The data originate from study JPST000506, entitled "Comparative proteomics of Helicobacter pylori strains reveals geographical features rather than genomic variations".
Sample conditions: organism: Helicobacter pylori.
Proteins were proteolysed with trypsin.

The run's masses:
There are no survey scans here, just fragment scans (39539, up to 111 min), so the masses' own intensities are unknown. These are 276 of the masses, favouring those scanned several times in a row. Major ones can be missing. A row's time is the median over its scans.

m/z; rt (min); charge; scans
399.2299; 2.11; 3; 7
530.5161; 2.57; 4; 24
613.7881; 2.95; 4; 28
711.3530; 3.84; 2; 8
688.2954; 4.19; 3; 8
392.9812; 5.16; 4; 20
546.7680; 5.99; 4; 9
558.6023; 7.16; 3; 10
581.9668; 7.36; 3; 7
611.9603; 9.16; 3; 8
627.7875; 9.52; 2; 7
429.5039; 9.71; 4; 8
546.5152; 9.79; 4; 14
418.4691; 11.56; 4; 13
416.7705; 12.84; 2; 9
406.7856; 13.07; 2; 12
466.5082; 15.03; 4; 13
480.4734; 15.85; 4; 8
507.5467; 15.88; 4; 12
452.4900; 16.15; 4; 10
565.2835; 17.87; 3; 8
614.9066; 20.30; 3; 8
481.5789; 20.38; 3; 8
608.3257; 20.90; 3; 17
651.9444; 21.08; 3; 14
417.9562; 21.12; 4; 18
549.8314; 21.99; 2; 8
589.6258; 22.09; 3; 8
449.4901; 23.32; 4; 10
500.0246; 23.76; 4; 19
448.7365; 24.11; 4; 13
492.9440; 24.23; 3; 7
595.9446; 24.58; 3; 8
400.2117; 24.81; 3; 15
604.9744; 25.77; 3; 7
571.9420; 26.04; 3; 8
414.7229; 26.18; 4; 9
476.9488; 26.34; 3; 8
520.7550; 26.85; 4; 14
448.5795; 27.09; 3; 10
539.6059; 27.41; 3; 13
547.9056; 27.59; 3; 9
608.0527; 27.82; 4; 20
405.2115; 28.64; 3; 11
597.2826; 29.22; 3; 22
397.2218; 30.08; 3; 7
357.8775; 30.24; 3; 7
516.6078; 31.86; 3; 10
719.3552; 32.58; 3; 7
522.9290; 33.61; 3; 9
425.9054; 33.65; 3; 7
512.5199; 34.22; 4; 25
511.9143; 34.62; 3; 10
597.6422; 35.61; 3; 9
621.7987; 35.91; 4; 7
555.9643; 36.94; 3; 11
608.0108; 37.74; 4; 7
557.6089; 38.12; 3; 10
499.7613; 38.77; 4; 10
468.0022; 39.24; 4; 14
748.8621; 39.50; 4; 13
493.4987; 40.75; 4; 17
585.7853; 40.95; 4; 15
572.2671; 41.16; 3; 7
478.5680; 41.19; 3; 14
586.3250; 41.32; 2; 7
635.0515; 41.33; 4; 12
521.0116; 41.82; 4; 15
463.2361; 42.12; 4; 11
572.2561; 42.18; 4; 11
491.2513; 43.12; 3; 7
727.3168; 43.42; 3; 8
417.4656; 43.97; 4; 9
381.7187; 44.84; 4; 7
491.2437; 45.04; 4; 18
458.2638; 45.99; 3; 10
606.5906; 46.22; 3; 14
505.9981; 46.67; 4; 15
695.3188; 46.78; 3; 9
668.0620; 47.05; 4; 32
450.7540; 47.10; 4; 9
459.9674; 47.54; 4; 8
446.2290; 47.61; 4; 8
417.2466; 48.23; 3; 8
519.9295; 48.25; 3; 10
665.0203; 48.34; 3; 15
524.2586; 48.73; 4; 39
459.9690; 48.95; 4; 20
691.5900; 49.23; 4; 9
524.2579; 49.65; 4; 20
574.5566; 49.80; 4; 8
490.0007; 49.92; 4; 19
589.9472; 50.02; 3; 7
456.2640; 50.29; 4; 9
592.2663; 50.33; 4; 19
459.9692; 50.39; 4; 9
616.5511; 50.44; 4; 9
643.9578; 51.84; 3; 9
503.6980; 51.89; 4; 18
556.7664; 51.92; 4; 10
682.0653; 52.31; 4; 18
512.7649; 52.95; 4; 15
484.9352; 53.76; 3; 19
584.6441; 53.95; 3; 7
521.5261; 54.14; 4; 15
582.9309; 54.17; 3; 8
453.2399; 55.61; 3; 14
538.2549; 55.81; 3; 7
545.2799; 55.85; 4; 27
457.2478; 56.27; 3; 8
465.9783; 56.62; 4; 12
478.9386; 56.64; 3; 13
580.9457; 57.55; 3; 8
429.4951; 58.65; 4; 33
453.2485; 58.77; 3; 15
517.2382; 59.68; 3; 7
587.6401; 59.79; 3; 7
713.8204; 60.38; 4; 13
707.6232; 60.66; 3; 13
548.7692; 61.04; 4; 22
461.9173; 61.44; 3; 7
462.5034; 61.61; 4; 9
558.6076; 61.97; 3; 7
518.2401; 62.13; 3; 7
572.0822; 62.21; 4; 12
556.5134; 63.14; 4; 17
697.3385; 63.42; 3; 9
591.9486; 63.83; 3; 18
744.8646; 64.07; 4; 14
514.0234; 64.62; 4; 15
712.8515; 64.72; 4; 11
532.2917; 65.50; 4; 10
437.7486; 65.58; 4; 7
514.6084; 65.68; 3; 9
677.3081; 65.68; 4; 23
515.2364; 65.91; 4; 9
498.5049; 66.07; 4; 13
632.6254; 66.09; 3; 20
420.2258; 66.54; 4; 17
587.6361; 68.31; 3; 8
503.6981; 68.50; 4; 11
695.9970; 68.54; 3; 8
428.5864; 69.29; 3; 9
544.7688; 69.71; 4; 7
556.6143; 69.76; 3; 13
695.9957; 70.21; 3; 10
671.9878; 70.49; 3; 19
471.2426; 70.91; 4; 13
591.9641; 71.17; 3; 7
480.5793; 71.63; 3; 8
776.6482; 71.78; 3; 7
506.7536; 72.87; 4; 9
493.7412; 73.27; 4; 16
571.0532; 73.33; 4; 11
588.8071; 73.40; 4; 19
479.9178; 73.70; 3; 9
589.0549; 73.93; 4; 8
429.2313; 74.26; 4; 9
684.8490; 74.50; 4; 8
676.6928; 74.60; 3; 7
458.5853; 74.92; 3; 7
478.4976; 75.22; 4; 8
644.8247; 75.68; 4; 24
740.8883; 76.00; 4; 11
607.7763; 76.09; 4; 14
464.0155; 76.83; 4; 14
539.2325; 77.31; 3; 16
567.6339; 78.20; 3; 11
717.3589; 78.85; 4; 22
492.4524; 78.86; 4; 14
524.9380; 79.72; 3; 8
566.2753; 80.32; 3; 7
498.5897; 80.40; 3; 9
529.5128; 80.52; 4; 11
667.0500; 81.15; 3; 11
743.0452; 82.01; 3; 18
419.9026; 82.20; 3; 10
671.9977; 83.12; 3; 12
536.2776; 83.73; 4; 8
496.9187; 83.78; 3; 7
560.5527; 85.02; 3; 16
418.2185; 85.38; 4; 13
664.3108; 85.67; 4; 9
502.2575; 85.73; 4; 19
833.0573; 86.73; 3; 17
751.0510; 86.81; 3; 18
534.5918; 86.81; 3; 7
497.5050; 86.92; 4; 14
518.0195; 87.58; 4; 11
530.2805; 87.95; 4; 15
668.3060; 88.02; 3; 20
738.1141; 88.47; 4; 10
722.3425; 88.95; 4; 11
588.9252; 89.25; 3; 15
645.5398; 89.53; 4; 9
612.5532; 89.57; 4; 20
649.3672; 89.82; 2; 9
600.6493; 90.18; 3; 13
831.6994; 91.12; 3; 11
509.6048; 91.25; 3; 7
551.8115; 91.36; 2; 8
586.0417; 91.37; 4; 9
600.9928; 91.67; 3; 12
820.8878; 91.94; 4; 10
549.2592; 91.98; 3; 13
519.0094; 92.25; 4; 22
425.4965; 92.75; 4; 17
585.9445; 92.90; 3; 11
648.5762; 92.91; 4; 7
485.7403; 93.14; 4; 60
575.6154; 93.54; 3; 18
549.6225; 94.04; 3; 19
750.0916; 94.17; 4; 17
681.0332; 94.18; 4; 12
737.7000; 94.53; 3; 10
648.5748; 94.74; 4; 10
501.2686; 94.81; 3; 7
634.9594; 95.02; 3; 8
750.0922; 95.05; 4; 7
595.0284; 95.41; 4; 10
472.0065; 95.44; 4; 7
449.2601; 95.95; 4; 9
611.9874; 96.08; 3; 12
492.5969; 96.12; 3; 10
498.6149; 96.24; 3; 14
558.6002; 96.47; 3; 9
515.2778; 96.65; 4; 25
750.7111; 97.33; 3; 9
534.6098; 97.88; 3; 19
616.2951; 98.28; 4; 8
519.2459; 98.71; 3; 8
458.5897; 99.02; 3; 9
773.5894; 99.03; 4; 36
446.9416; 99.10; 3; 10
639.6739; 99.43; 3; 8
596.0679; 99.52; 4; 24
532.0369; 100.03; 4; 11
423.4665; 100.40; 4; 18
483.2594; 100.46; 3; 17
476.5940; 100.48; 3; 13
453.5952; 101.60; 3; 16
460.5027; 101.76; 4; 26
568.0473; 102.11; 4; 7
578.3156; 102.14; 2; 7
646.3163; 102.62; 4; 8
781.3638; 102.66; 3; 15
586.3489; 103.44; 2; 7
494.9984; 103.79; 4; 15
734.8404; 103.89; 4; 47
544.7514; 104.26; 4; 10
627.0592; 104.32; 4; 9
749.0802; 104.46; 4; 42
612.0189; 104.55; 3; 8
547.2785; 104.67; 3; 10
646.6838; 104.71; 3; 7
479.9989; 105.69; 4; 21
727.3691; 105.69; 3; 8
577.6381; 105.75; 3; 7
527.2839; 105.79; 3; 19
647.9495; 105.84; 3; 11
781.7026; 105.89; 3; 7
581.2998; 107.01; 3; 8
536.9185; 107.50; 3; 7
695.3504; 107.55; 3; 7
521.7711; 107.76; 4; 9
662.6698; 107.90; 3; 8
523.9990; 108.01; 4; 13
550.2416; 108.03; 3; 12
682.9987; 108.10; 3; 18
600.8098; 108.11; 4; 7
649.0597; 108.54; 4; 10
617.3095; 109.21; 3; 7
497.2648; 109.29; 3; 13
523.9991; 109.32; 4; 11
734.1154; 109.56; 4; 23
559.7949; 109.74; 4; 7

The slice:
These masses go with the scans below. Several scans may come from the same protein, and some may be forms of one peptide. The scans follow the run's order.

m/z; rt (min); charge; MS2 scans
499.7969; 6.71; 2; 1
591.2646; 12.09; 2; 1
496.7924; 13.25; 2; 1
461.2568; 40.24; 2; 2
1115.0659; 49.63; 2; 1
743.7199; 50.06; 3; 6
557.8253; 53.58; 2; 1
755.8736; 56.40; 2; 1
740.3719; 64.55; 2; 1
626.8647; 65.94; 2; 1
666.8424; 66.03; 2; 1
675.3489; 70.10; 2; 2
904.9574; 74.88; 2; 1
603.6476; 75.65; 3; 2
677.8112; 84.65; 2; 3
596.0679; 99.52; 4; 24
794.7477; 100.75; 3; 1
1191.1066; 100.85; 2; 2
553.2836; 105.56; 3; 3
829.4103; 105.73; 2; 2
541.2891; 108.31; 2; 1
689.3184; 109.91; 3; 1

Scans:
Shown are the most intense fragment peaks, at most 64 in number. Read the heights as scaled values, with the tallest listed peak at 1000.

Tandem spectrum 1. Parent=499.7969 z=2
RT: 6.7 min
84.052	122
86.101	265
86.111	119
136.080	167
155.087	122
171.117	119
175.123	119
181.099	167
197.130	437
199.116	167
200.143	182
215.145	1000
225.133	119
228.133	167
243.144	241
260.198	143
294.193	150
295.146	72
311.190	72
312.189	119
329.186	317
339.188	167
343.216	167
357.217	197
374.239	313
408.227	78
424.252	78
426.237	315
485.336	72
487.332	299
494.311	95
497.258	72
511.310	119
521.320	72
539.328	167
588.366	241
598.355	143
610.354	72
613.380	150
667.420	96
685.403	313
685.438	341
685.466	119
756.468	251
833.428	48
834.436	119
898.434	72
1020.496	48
Peak labels:
y2 +IK 260.198
y3 +N 374.239
y4 +L 487.332
y5 +T 588.366
y6 +P 685.438
y6^2+ 343.216
y7 +A 756.468
b2 +EL 243.144
y3-NH3 357.217
y6-H2O 667.420
b2-H2O 225.133
a2 215.145
internal PTL 312.189
internal TLN 329.186
internal PTLN 426.237
internal PTLNI 539.328
Top candidate: ELAPTLNIK
Estimated probability: 0.99
Alternative assignments: none
From: Riboflavin biosynthesis protein (B0X69_03680, A0A2A6T345)

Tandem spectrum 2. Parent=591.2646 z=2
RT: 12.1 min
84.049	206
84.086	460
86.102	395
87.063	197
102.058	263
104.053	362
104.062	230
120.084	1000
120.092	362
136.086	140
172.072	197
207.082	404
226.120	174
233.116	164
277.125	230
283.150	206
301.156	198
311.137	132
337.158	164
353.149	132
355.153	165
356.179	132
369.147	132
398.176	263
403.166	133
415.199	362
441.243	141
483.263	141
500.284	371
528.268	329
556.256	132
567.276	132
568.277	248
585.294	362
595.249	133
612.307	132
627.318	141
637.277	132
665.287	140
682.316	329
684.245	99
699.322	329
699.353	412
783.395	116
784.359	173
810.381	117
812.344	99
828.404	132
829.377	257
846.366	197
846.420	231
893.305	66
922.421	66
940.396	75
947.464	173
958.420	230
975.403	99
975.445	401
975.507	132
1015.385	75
Peak labels:
y2 +MG 207.082
b3 +KGD 301.156
b4 +N 415.199
b5 +L 528.268
b6 +G 585.294
b7 +N 699.353
b8 +F 846.420
b9 +E 975.445
b3-H2O 283.150
b4-NH3 398.176
b6-NH3 568.277
b7-NH3 682.316
b8-H2O 828.404
b8-NH3 829.377
b9-NH3 958.420
a5 500.284
a9 947.464
internal GN 172.072
internal FE 277.125
Imm-E 102.058
Imm-M 104.053
Imm-F 120.084
Top candidate: KGDNLGNFEMG
Estimated probability: 0.99
Alternative assignments: none
From: Phosphatidylserine decarboxylase proenzyme (psd, O25911)

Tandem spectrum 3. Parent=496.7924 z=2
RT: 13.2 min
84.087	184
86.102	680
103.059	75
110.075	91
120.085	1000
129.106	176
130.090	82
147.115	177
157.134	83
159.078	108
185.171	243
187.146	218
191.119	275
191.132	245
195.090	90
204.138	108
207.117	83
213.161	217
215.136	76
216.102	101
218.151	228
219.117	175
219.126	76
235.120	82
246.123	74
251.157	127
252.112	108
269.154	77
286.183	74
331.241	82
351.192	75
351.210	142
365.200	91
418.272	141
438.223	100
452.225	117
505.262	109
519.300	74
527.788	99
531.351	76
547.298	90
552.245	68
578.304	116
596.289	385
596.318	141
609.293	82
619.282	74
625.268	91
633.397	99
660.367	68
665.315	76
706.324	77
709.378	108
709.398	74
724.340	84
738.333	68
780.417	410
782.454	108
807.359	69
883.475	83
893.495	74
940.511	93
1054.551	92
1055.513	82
Peak labels:
y1 +K 147.115
y2 +G 204.138
y3 +F 351.210
y4 +S 438.223
y6 +TG 596.318
y7 +I 709.378
y8 +A 780.417
y9 +I 893.495
b2 +VI 213.161
y1-H2O 129.106
y1-NH3 130.090
y6-H2O 578.304
a2 185.171
internal AIT 286.183
Top candidate: VIAITGSFGK
Estimated probability: 0.99
Alternative assignments: none
From: UDP-MurNac-pentapeptide presynthetase MurF (BIZ48_04145, A0A1Q9J9S4)

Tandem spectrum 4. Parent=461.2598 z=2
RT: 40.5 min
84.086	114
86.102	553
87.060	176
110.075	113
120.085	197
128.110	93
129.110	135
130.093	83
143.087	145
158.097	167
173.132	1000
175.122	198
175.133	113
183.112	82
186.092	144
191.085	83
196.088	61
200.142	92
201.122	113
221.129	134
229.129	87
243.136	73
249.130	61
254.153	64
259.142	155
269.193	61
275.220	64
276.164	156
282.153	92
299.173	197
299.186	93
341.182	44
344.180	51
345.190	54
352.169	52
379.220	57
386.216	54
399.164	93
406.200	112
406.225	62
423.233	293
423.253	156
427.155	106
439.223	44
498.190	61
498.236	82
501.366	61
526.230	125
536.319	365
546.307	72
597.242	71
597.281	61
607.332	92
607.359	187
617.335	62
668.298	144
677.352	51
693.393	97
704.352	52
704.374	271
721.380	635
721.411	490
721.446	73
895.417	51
Peak labels:
y1 +R 175.122
y2 +T 276.164
y3 +F 423.233
y4 +L 536.319
y5 +A 607.359
y6 +N 721.411
b2 +SL 201.122
b4 +NA 386.216
y1-NH3 158.097
y2-NH3 259.142
y3-NH3 406.200
y6-NH3 704.374
b2-H2O 183.112
a2 173.132
internal LNA 299.173
Top candidate: SLNALFTR
Estimated probability: 0.99
Alternative assignments: none
From: Phosphatidylserine decarboxylase proenzyme (psd, O25911)

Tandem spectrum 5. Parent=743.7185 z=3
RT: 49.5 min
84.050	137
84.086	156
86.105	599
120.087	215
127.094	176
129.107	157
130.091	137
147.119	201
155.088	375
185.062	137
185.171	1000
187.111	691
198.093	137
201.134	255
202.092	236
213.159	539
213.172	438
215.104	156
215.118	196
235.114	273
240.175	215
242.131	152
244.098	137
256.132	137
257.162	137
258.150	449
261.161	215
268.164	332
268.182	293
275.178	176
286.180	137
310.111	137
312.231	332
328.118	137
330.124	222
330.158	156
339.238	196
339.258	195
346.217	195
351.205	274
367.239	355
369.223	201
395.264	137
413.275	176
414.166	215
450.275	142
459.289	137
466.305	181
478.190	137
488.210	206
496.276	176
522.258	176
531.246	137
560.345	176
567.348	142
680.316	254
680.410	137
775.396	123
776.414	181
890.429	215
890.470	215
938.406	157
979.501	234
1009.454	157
Peak labels:
y1 +K 147.119
y2 +Q 275.178
y3 +A 346.217
y4 +L 459.289
y5 +T 560.345
y8 +SNE 890.470
y14^2+ 775.396
b2 +VI 213.159
b3 +V 312.231
b4 +T 413.275
b6 +PG 567.348
b7 +L 680.410
y1-NH3 130.091
y2-H2O 257.162
y2-NH3 258.150
b4-H2O 395.264
a2 185.171
internal TPG 256.132
internal PGL 268.164
internal TLA 286.180
internal PGLV 367.239
internal PGLVE 496.276
Top candidate: VIVTPGLVESNTESNETLAQK
Estimated probability: 0.99
Alternative assignments: none
From: UDP-MurNac-pentapeptide presynthetase MurF (BIZ48_04145, A0A1Q9J9S4)

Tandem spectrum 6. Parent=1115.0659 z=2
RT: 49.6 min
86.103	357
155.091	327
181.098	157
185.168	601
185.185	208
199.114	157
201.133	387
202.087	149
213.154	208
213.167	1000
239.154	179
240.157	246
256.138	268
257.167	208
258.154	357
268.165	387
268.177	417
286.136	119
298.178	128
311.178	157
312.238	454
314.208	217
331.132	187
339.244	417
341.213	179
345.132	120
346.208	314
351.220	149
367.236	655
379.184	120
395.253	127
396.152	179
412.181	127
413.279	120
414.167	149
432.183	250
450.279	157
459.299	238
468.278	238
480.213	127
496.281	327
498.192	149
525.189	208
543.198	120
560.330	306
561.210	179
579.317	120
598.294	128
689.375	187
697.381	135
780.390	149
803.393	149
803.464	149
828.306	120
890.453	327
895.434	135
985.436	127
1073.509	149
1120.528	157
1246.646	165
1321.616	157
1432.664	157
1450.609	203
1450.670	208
The same neutral mass as scan 5, at another charge and at about the same time. Recurring here: scan 5's b2, b3, b4, y3, y4 and y8.
Peak labels:
y3 +AQK 346.208
y4 +L 459.299
y5 +T 560.330
y6 +E 689.375
y8 +SN 890.453
y10 +TE 1120.528
y12 +SN 1321.616
y13 +E 1450.670
b2 +VI 213.154
b3 +V 312.238
b4 +T 413.279
y2-NH3 258.154
y13-H2O 1432.664
b4-H2O 395.253
a2 185.168
internal PGL 268.165
internal VTP 298.178
internal IVT 314.208
internal PGLV 367.236
internal PGLVE 496.281
Top candidate: VIVTPGLVESNTESNETLAQK
Estimated probability: 0.99
Alternative assignments: none
From: UDP-MurNac-pentapeptide presynthetase MurF (BIZ48_04145, A0A1Q9J9S4)

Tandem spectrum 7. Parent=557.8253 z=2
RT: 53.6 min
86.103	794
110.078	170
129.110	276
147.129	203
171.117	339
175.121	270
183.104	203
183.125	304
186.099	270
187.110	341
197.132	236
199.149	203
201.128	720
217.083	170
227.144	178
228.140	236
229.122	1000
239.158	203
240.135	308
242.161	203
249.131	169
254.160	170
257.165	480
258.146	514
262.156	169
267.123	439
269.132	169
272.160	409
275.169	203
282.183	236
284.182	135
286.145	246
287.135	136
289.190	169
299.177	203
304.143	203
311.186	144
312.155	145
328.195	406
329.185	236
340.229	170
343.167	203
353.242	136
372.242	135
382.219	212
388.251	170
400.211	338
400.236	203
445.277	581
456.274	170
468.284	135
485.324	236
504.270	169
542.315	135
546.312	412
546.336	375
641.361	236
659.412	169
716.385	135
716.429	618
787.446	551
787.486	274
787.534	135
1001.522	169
Peak labels:
y2 +QK 275.169
y3 +L 388.251
y4 +G 445.277
y5 +T 546.336
y6 +I 659.412
y7 +G 716.429
y8 +A 787.486
b2 +LD 229.122
b3 +V 328.195
y2-H2O 257.165
y2-NH3 258.146
a2 201.128
internal VAG 228.140
internal GIT 272.160
internal DVA 286.145
internal GLQ 299.177
internal GITG 329.185
internal DVAG 343.167
Top candidate: LDVAGITGLQK
Estimated probability: 0.99
Alternative assignments: none
From: ToxR-activated gene (TagE) (BCM300_01588, A0A238GXD2)

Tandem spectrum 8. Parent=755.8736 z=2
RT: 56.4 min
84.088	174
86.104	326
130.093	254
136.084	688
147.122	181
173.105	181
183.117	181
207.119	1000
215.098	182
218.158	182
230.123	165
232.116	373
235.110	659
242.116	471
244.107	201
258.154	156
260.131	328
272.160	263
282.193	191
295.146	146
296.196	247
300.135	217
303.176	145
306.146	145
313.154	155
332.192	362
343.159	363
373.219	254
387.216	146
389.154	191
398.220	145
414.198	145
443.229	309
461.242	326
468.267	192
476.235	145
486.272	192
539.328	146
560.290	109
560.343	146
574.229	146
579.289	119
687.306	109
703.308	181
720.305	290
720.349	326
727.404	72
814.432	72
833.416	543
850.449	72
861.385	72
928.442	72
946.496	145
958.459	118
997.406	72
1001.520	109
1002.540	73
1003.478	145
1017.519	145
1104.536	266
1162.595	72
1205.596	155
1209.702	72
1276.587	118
Peak labels:
y2 +AK 218.158
y3 +N 332.192
y4 +E 461.242
y5 +V 560.290
y6 +C[Carbamidomethyl] 720.349
y7 +L 833.416
y8 +L 946.496
y9 +A 1017.519
y10 +S 1104.536
y11 +T 1205.596
b2 +AY 235.110
b3 +A 306.146
y4-H2O 443.229
y6-NH3 703.308
b12-NH3 1276.587
a2 207.119
internal SAL 272.160
internal VEN 343.159
internal C[Carbamidomethyl]VE 389.154
internal VENA 414.198
internal LLC[Carbamidomethyl]V 486.272
Top candidate: AYATSALLC[Carbamidomethyl]VENAK
Estimated probability: 0.99
Alternative assignments: none
From: Protein co-occurring with transport systems (A0A6F8E906)

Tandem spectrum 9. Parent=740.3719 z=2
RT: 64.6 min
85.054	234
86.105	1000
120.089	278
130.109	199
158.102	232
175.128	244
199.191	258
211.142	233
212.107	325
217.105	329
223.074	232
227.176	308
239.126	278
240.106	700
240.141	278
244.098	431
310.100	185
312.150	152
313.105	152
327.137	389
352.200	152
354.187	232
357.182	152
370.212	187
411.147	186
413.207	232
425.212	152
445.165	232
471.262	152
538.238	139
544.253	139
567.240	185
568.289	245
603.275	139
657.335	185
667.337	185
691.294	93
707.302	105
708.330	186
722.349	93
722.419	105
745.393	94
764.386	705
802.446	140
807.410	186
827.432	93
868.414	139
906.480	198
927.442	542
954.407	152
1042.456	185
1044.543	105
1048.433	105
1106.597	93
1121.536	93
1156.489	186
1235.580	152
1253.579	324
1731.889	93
Peak labels:
y3 +SYR 425.212
y5 +LE 667.337
y6 +P 764.386
y7 +Y 927.442
y8 +D 1042.456
y9 +N 1156.489
y10 +P 1253.579
b2 +LI 227.176
y10-H2O 1235.580
Top candidate: LIPNDYPLESYR
Estimated probability: 0.99
Alternative assignments: none
From: ToxR-activated gene (TagE) (BCM300_01588, A0A238GXD2)

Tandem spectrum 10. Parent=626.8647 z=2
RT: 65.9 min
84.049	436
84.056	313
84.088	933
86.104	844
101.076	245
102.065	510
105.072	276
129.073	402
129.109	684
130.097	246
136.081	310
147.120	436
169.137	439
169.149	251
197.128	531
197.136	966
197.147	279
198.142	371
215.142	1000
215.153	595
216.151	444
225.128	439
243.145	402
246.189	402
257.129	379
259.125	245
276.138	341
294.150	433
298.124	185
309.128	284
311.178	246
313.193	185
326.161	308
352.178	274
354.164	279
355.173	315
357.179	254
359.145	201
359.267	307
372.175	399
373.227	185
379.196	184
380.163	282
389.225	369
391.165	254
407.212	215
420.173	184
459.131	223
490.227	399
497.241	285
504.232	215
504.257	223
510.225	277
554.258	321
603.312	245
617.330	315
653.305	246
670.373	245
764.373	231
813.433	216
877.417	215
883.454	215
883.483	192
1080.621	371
Peak labels:
y2 +VK 246.189
y3 +I 359.267
b5 653.305
b3-H2O 373.227
b6-NH3 764.373
b7-NH3 877.417
Top candidate: KYVDFQLIVK
Estimated probability: 0.90
Alternative assignments: none
From: DUF386 family protein (EC547_02205, A0AB37V0M2)

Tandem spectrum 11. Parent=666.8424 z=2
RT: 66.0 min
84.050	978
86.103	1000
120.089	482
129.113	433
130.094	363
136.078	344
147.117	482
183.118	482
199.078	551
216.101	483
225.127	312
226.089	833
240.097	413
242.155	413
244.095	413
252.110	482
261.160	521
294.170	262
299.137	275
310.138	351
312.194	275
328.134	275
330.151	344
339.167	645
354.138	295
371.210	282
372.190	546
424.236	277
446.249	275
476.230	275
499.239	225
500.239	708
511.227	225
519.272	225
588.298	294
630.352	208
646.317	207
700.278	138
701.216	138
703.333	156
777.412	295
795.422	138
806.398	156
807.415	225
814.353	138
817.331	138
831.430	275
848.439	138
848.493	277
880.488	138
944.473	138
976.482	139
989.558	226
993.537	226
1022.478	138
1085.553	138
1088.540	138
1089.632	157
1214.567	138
Peak labels:
y1 +K 147.117
y2 +N 261.160
y5 +LQQ 630.352
y6 +F 777.412
y7 +A 848.439
y8 +Q 976.482
y9 +L 1089.632
b2 +EN 244.095
b6 703.333
b8 +LQ 944.473
y3-NH3 372.190
y4-NH3 500.239
y7-NH3 831.430
b2-H2O 226.089
b3-H2O 339.167
a2 216.101
Top candidate: ENLQAFLQQNK
Estimated probability: 0.99
Alternative assignments: none
From: Protein co-occurring with transport systems (A0A6F8E906)

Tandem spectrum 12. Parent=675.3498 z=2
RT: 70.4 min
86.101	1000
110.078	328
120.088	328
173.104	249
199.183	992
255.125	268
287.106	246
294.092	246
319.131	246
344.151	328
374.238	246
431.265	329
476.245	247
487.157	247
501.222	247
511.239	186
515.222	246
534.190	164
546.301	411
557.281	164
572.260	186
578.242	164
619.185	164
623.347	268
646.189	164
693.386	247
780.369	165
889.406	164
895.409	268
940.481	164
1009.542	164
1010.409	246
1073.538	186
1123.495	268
Peak labels:
y3 +NLK 374.238
y4 +G 431.265
y5 +N[Deamidated] 546.301
y7 +SF 780.369
y8 +D 895.409
y9 +D 1010.409
y10 +I 1123.495
a2 199.183
Top candidate: IIIDDSFN[Deamidated]GNLK
Estimated probability: 0.95
Alternative assignments: none
From: UDP-MurNac-pentapeptide presynthetase MurF (BIZ48_04145, A0A1Q9J9S4)

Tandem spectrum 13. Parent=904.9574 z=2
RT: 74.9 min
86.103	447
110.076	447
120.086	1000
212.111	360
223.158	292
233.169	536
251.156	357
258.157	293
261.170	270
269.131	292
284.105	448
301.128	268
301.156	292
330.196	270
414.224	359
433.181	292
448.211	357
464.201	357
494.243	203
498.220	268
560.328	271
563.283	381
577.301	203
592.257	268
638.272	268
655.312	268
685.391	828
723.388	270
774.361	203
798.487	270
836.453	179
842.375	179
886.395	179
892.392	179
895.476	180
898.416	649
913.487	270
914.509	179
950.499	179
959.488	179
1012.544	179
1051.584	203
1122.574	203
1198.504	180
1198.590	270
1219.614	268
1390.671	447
Peak labels:
y4 560.328
y5 +Y 723.388
y6 +L 836.453
y7 +N 950.499
y8 +T 1051.584
y9 +A 1122.574
y12 +GPN 1390.671
b2 +FL 261.170
y10-NH3 1219.614
b9-NH3 842.375
a2 233.169
Top candidate: FLSAGPNATNLYYHLK
Estimated probability: 0.99
Alternative assignments: none
From: Hop family outer membrane protein HopE (hopE, A0A0L6D671)

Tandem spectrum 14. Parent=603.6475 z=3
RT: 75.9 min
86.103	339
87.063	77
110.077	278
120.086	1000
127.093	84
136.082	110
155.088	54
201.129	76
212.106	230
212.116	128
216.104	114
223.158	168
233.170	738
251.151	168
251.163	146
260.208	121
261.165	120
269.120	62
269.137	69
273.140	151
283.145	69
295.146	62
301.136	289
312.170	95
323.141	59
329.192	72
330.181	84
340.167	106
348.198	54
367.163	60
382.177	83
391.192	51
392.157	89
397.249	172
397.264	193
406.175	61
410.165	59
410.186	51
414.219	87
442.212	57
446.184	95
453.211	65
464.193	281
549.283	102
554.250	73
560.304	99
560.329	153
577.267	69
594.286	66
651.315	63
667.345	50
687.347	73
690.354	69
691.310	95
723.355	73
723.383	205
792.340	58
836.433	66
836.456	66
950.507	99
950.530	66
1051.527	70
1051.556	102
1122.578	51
Same neutral mass as scan 13, at another charge. Shared peaks include scan 13's b2, y4, y5, y6, y7 and y9.
Peak labels:
y3 +HLK 397.249
y4 +Y 560.329
y5 +Y 723.383
y6 +L 836.456
y7 +N 950.507
y8 +T 1051.556
y9 +A 1122.578
y11^2+ +PN 667.345
b2 +FL 261.165
b3 +S 348.198
b7 687.347
b3-H2O 330.181
a2 233.170
internal GPN 269.120
internal PNA 283.145
internal AGPN 340.167
internal NLY 391.192
internal YHL 414.219
internal YYH 464.193
Top candidate: FLSAGPNATNLYYHLK
Estimated probability: 0.99
Alternative assignments: none
From: Hop family outer membrane protein HopE (hopE, A0A0L6D671)

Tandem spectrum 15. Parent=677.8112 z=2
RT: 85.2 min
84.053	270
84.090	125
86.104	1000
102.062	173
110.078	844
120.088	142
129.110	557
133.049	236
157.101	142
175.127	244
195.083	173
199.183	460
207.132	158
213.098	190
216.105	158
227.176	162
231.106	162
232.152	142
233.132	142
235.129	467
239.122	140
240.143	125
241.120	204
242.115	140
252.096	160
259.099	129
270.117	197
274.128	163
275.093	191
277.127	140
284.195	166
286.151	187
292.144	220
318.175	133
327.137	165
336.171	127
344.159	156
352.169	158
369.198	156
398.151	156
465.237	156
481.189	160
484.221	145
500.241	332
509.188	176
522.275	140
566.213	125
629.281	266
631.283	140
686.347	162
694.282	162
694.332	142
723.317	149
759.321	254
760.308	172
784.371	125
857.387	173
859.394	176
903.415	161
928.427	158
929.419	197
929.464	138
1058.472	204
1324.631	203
Peak labels: nothing assigned
Top candidate: no reliable match

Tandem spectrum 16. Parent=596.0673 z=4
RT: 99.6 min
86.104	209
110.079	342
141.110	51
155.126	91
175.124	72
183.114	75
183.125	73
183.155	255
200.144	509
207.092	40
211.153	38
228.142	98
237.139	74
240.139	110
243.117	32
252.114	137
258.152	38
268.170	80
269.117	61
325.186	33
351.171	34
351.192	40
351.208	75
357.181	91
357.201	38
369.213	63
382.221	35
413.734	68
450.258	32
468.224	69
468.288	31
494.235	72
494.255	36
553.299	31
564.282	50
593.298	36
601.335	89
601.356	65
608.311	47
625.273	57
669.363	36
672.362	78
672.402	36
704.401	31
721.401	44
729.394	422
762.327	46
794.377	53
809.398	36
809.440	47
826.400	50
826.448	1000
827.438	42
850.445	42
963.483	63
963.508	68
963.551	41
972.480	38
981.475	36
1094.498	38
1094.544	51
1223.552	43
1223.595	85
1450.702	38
Peak labels:
y1 +R 175.124
y6 601.335
y7 +A 672.362
y8 +G 729.394
y9 +P 826.448
y9^2+ 413.734
y10 +H 963.508
y11 +M 1094.544
y12 +E 1223.595
y14 +NI 1450.702
y15^2+ +H 794.377
y19^2+ 972.480
b2 +NI 228.142
b3 +P 325.186
y9-NH3 809.440
y19-H2O^2+ 963.483
a2 200.144
internal VHN 351.171
internal PIGT 369.213
internal PGAGGQ 468.224
internal HNIE 494.235
y9 13C 827.438
Top candidate: NIPIGTVVHNIEMHPGAGGQLAR
Estimated probability: 0.99
Alternative assignments: none
From: Large ribosomal subunit protein uL2 (rplB, P56030)

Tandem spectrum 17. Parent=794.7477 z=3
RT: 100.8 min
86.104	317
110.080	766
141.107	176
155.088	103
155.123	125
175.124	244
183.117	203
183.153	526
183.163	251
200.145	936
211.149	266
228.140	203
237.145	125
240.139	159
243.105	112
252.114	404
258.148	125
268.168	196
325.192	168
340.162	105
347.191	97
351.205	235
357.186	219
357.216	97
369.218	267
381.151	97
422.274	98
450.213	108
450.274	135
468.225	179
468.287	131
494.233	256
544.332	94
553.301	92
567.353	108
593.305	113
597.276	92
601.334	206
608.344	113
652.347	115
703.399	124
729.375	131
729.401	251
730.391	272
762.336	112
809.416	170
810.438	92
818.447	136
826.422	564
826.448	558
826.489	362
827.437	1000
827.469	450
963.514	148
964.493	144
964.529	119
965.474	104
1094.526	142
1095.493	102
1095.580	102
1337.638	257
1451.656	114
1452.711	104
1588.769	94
Against scan 16, this peptide measures about 0.98 Da heavier. Recurring here: that scan's b2, b3, y1, y6, y8, y9, y10 and y11. Shifted by that mass: that scan's y14 to 1451.656.
Peak labels:
y1 +R 175.124
y5 544.332
y6 +G 601.334
y8 +GA 729.401
y9 +P 826.448
y10 +H 963.514
y11 +M 1094.526
y14 +N[Deamidated]IE 1451.656
y15 +H 1588.769
b2 +NI 228.140
b3 +P 325.192
b15^2+ 827.437
y9-NH3 809.416
y19-NH3^2+ 964.493
b15-H2O^2+ 818.447
b22-H2O^2+ 1095.580
a2 200.145
internal GTV-H2O 240.139
internal GGQ 243.105
internal GTV 258.148
internal PIG 268.168
internal PGAGG 340.162
internal GTVV 357.216
internal PIGT 369.218
internal PGAGGQ 468.225
internal PIGTV 468.287
internal PIGTVV 567.353
y10 13C 964.529
Top candidate: NIPIGTVVHN[Deamidated]IEMHPGAGGQLAR
Estimated probability: 0.80
Alternative assignments: NIPIGTVVHNIEMHPGAGGQLAR picked at isotope +1 (prob. 0.10); something else (prob. 0.10)
A deamidated peptide is hard to tell from a heavier isotope of the unmodified one.
From: Large ribosomal subunit protein uL2 (rplB, P56030)

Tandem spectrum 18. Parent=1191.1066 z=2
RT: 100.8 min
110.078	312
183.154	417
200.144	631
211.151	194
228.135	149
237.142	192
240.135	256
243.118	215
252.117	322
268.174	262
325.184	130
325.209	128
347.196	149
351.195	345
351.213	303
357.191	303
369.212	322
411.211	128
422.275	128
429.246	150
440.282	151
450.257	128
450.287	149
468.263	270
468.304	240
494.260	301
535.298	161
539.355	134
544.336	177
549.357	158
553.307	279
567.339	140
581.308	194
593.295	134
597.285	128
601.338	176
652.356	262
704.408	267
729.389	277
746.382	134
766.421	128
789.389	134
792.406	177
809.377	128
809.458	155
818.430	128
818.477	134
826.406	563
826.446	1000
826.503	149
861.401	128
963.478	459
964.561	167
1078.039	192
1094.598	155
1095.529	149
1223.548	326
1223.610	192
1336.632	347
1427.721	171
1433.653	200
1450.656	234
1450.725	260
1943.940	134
The same neutral mass as scan 16, in a different charge state. Recurring here: that scan's b2, b3, y6, y8, y9, y12 and y14.
Peak labels:
y5 544.336
y6 +G 601.338
y8 +GA 729.389
y9 +P 826.446
y10 +H 963.478
y12 +EM 1223.610
y13 +I 1336.632
y14 +N 1450.725
y19 1943.940
b2 +NI 228.135
b3 +P 325.184
y9-NH3 809.458
y14-NH3 1433.653
b15-NH3^2+ 818.430
b22-NH3^2+ 1095.529
a2 200.144
internal PIGT 369.212
internal PIGTVV 567.339
Top candidate: NIPIGTVVHNIEMHPGAGGQLAR
Estimated probability: 0.99
Alternative assignments: none
From: Large ribosomal subunit protein uL2 (rplB, P56030)

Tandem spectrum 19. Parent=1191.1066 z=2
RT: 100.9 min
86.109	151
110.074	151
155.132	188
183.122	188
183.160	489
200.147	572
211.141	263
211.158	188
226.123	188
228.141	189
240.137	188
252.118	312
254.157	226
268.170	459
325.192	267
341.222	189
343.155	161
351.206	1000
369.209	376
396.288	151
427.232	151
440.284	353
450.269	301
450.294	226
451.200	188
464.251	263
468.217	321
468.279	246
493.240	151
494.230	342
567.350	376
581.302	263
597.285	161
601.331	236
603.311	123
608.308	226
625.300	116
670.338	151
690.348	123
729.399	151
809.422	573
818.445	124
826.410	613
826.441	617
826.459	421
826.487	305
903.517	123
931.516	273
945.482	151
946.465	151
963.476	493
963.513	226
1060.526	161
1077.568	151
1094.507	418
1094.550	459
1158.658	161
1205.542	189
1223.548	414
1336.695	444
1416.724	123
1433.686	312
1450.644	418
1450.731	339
Same precursor as scan 18 and at about the same time. Shared peaks include that scan's b2, b3, y6, y8, y9 and y14.
Peak labels:
y6 601.331
y8 +GA 729.399
y9 +P 826.459
y10 +H 963.513
y11 +M 1094.550
y13 +IE 1336.695
y14 +N 1450.731
y21^2+ 1077.568
b2 +NI 228.141
b3 +P 325.192
b9 931.516
b11 +NI 1158.658
y9-NH3 809.422
y10-NH3 946.465
y12-H2O 1205.542
y12-H2O^2+ 603.311
y14-NH3 1433.686
y19-H2O^2+ 963.476
b15-NH3^2+ 818.445
a2 200.147
internal PGA 226.123
internal PIG 268.170
internal PIGT 369.209
internal PGAGGQ 468.217
internal PIGTV 468.279
internal HNIE 494.230
internal PIGTVV 567.350
Imm-H 110.074
Top candidate: NIPIGTVVHNIEMHPGAGGQLAR
Estimated probability: 0.90
Alternative assignments: none
From: Large ribosomal subunit protein uL2 (rplB, P56030)

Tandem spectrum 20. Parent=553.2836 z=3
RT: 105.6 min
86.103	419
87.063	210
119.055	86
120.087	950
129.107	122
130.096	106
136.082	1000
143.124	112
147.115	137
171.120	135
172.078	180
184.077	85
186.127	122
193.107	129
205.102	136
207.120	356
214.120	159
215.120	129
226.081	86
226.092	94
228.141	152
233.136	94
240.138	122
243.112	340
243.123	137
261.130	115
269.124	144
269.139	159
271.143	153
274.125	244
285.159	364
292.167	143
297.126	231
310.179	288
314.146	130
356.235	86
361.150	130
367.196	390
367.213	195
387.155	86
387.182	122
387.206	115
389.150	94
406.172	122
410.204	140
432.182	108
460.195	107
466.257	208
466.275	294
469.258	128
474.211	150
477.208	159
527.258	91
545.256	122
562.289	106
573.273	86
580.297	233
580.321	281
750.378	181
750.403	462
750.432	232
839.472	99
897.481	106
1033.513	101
Peak labels:
y1 +K 147.115
y2 +Y 310.179
y3 +G 367.196
y4 +V 466.275
y5 +N 580.297
y7 +GL 750.403
y8 +F 897.481
b4 406.172
b5 +A 477.208
y2-H2O 292.167
y9-NH3^2+ 469.258
b4-NH3 389.150
b5-NH3 460.195
b6-NH3 573.273
a2 207.120
internal ANG 243.112
internal NVG 271.143
internal LNG 285.159
internal ANGA 314.146
Top candidate: YANGALNGFGLNVGYK
Estimated probability: 0.99
Alternative assignments: none
From: Hop family outer membrane protein HopE (hopE, A0A0L6D671)

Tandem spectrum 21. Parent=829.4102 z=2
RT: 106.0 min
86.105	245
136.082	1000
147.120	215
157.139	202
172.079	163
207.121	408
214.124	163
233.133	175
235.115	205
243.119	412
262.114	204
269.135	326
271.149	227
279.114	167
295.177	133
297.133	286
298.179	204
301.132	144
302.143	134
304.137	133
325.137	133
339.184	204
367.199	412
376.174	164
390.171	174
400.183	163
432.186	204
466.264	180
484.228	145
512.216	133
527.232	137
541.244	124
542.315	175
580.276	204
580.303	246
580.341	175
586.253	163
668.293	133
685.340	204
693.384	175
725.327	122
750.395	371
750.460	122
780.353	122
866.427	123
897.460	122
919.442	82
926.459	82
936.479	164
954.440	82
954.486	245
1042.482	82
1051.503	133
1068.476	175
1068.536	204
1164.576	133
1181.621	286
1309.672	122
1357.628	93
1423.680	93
Same neutral mass as scan 20, at another charge and at about the same time. Shared peaks include scan 20's y3, y4, y5, y7 and y8.
Peak labels:
y3 +GYK 367.199
y4 +V 466.264
y5 +N 580.303
y6 +L 693.384
y7 +G 750.395
y8 +F 897.460
y9 +G 954.486
y10 +N 1068.536
y11 +L 1181.621
y13 +GA 1309.672
y14 +N 1423.680
b2 +YA 235.115
y10-NH3 1051.503
y11-NH3 1164.576
internal GFG 262.114
Top candidate: YANGALNGFGLNVGYK
Estimated probability: 0.99
Alternative assignments: none
From: Hop family outer membrane protein HopE (hopE, A0A0L6D671)

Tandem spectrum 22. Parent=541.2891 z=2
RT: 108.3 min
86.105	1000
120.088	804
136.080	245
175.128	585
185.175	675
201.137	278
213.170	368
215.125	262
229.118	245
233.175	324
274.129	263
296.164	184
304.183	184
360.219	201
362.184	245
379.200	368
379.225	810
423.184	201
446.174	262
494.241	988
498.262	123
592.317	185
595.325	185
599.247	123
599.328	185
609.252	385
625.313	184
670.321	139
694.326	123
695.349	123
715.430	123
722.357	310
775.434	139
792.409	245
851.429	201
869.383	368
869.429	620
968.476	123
Peak labels:
y3 +GFR 379.200
y4 +D 494.241
y5 +D 609.252
y6 +L 722.357
y7 +F 869.429
y8 +V 968.476
b3 +IVF 360.219
y3-NH3 362.184
y7-H2O 851.429
Top candidate: IVFLDDGFR
Estimated probability: 0.99
Alternative assignments: none
From: Tetraacyldisaccharide 4'-kinase (lpxK, Q9ZMB1)

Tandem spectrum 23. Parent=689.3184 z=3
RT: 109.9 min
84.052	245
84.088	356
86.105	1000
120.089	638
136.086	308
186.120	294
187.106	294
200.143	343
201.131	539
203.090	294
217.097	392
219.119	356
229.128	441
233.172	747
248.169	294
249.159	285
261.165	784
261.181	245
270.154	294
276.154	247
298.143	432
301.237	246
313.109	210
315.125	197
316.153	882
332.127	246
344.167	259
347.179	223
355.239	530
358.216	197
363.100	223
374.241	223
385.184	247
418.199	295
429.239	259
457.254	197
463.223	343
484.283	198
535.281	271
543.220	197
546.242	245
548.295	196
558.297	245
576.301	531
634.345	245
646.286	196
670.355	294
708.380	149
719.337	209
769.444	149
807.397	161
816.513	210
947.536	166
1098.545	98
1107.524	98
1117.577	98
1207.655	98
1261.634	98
Peak labels: nothing assigned
Top candidate: no peptide assigned

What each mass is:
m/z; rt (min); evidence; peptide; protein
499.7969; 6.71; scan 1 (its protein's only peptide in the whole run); ELAPTLNIK; Riboflavin biosynthesis protein (A0A2A6T345) (rests on one peptide)
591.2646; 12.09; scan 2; KGDNLGNFEMG; psd
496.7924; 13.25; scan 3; VIAITGSFGK; UDP-MurNac-pentapeptide presynthetase MurF (A0A1Q9J9S4)
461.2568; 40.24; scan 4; SLNALFTR; psd
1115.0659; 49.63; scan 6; VIVTPGLVESNTESNETLAQK; UDP-MurNac-pentapeptide presynthetase MurF (A0A1Q9J9S4)
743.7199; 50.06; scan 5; VIVTPGLVESNTESNETLAQK; UDP-MurNac-pentapeptide presynthetase MurF (A0A1Q9J9S4)
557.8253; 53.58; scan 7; LDVAGITGLQK; ToxR-activated gene (TagE) (A0A238GXD2)
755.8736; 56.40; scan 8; AYATSALLC[Carbamidomethyl]VENAK; Protein co-occurring with transport systems (A0A6F8E906)
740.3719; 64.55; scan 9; LIPNDYPLESYR; ToxR-activated gene (TagE) (A0A238GXD2)
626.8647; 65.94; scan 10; KYVDFQLIVK; DUF386 family protein (A0AB37V0M2)
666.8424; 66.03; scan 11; ENLQAFLQQNK; Protein co-occurring with transport systems (A0A6F8E906)
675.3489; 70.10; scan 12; IIIDDSFN[Deamidated]GNLK; UDP-MurNac-pentapeptide presynthetase MurF (A0A1Q9J9S4)
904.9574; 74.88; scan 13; FLSAGPNATNLYYHLK; hopE
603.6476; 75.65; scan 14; FLSAGPNATNLYYHLK; hopE
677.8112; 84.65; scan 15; unknown; -
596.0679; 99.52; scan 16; NIPIGTVVHNIEMHPGAGGQLAR; rplB
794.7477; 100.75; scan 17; NIPIGTVVHN[Deamidated]IEMHPGAGGQLAR (uncertain); rplB
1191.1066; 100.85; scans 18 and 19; NIPIGTVVHNIEMHPGAGGQLAR; rplB
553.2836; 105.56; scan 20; YANGALNGFGLNVGYK; hopE
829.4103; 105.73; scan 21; YANGALNGFGLNVGYK; hopE
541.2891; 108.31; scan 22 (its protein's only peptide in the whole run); IVFLDDGFR; lpxK (rests on one peptide)
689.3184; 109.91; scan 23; unknown; -

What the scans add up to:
- Scans 2 and 4: 2 peptides of Phosphatidylserine decarboxylase proenzyme (psd, O25911). These scans cover residues 51-58 and 225-235 of its 267 residues.
- Scans 3, 5, 6 and 12: 3 peptides of UDP-MurNac-pentapeptide presynthetase MurF (BIZ48_04145, A0A1Q9J9S4). These scans cover residues 170-179, 384-395 and 412-432 of its 493 residues.
- Scans 7 and 9: 2 peptides of ToxR-activated gene (TagE) (BCM300_01588, A0A238GXD2). These scans cover residues 123-133 and 139-150 of its 313 residues.
- Scans 8 and 11: 2 peptides of Protein co-occurring with transport systems (A0A6F8E906). These scans cover residues 109-122 and 178-188 of its 190 residues.
- Scans 13, 14, 20 and 21: 2 peptides of Hop family outer membrane protein HopE (hopE, A0A0L6D671). These scans cover residues 80-95 and 245-260 of its 273 residues.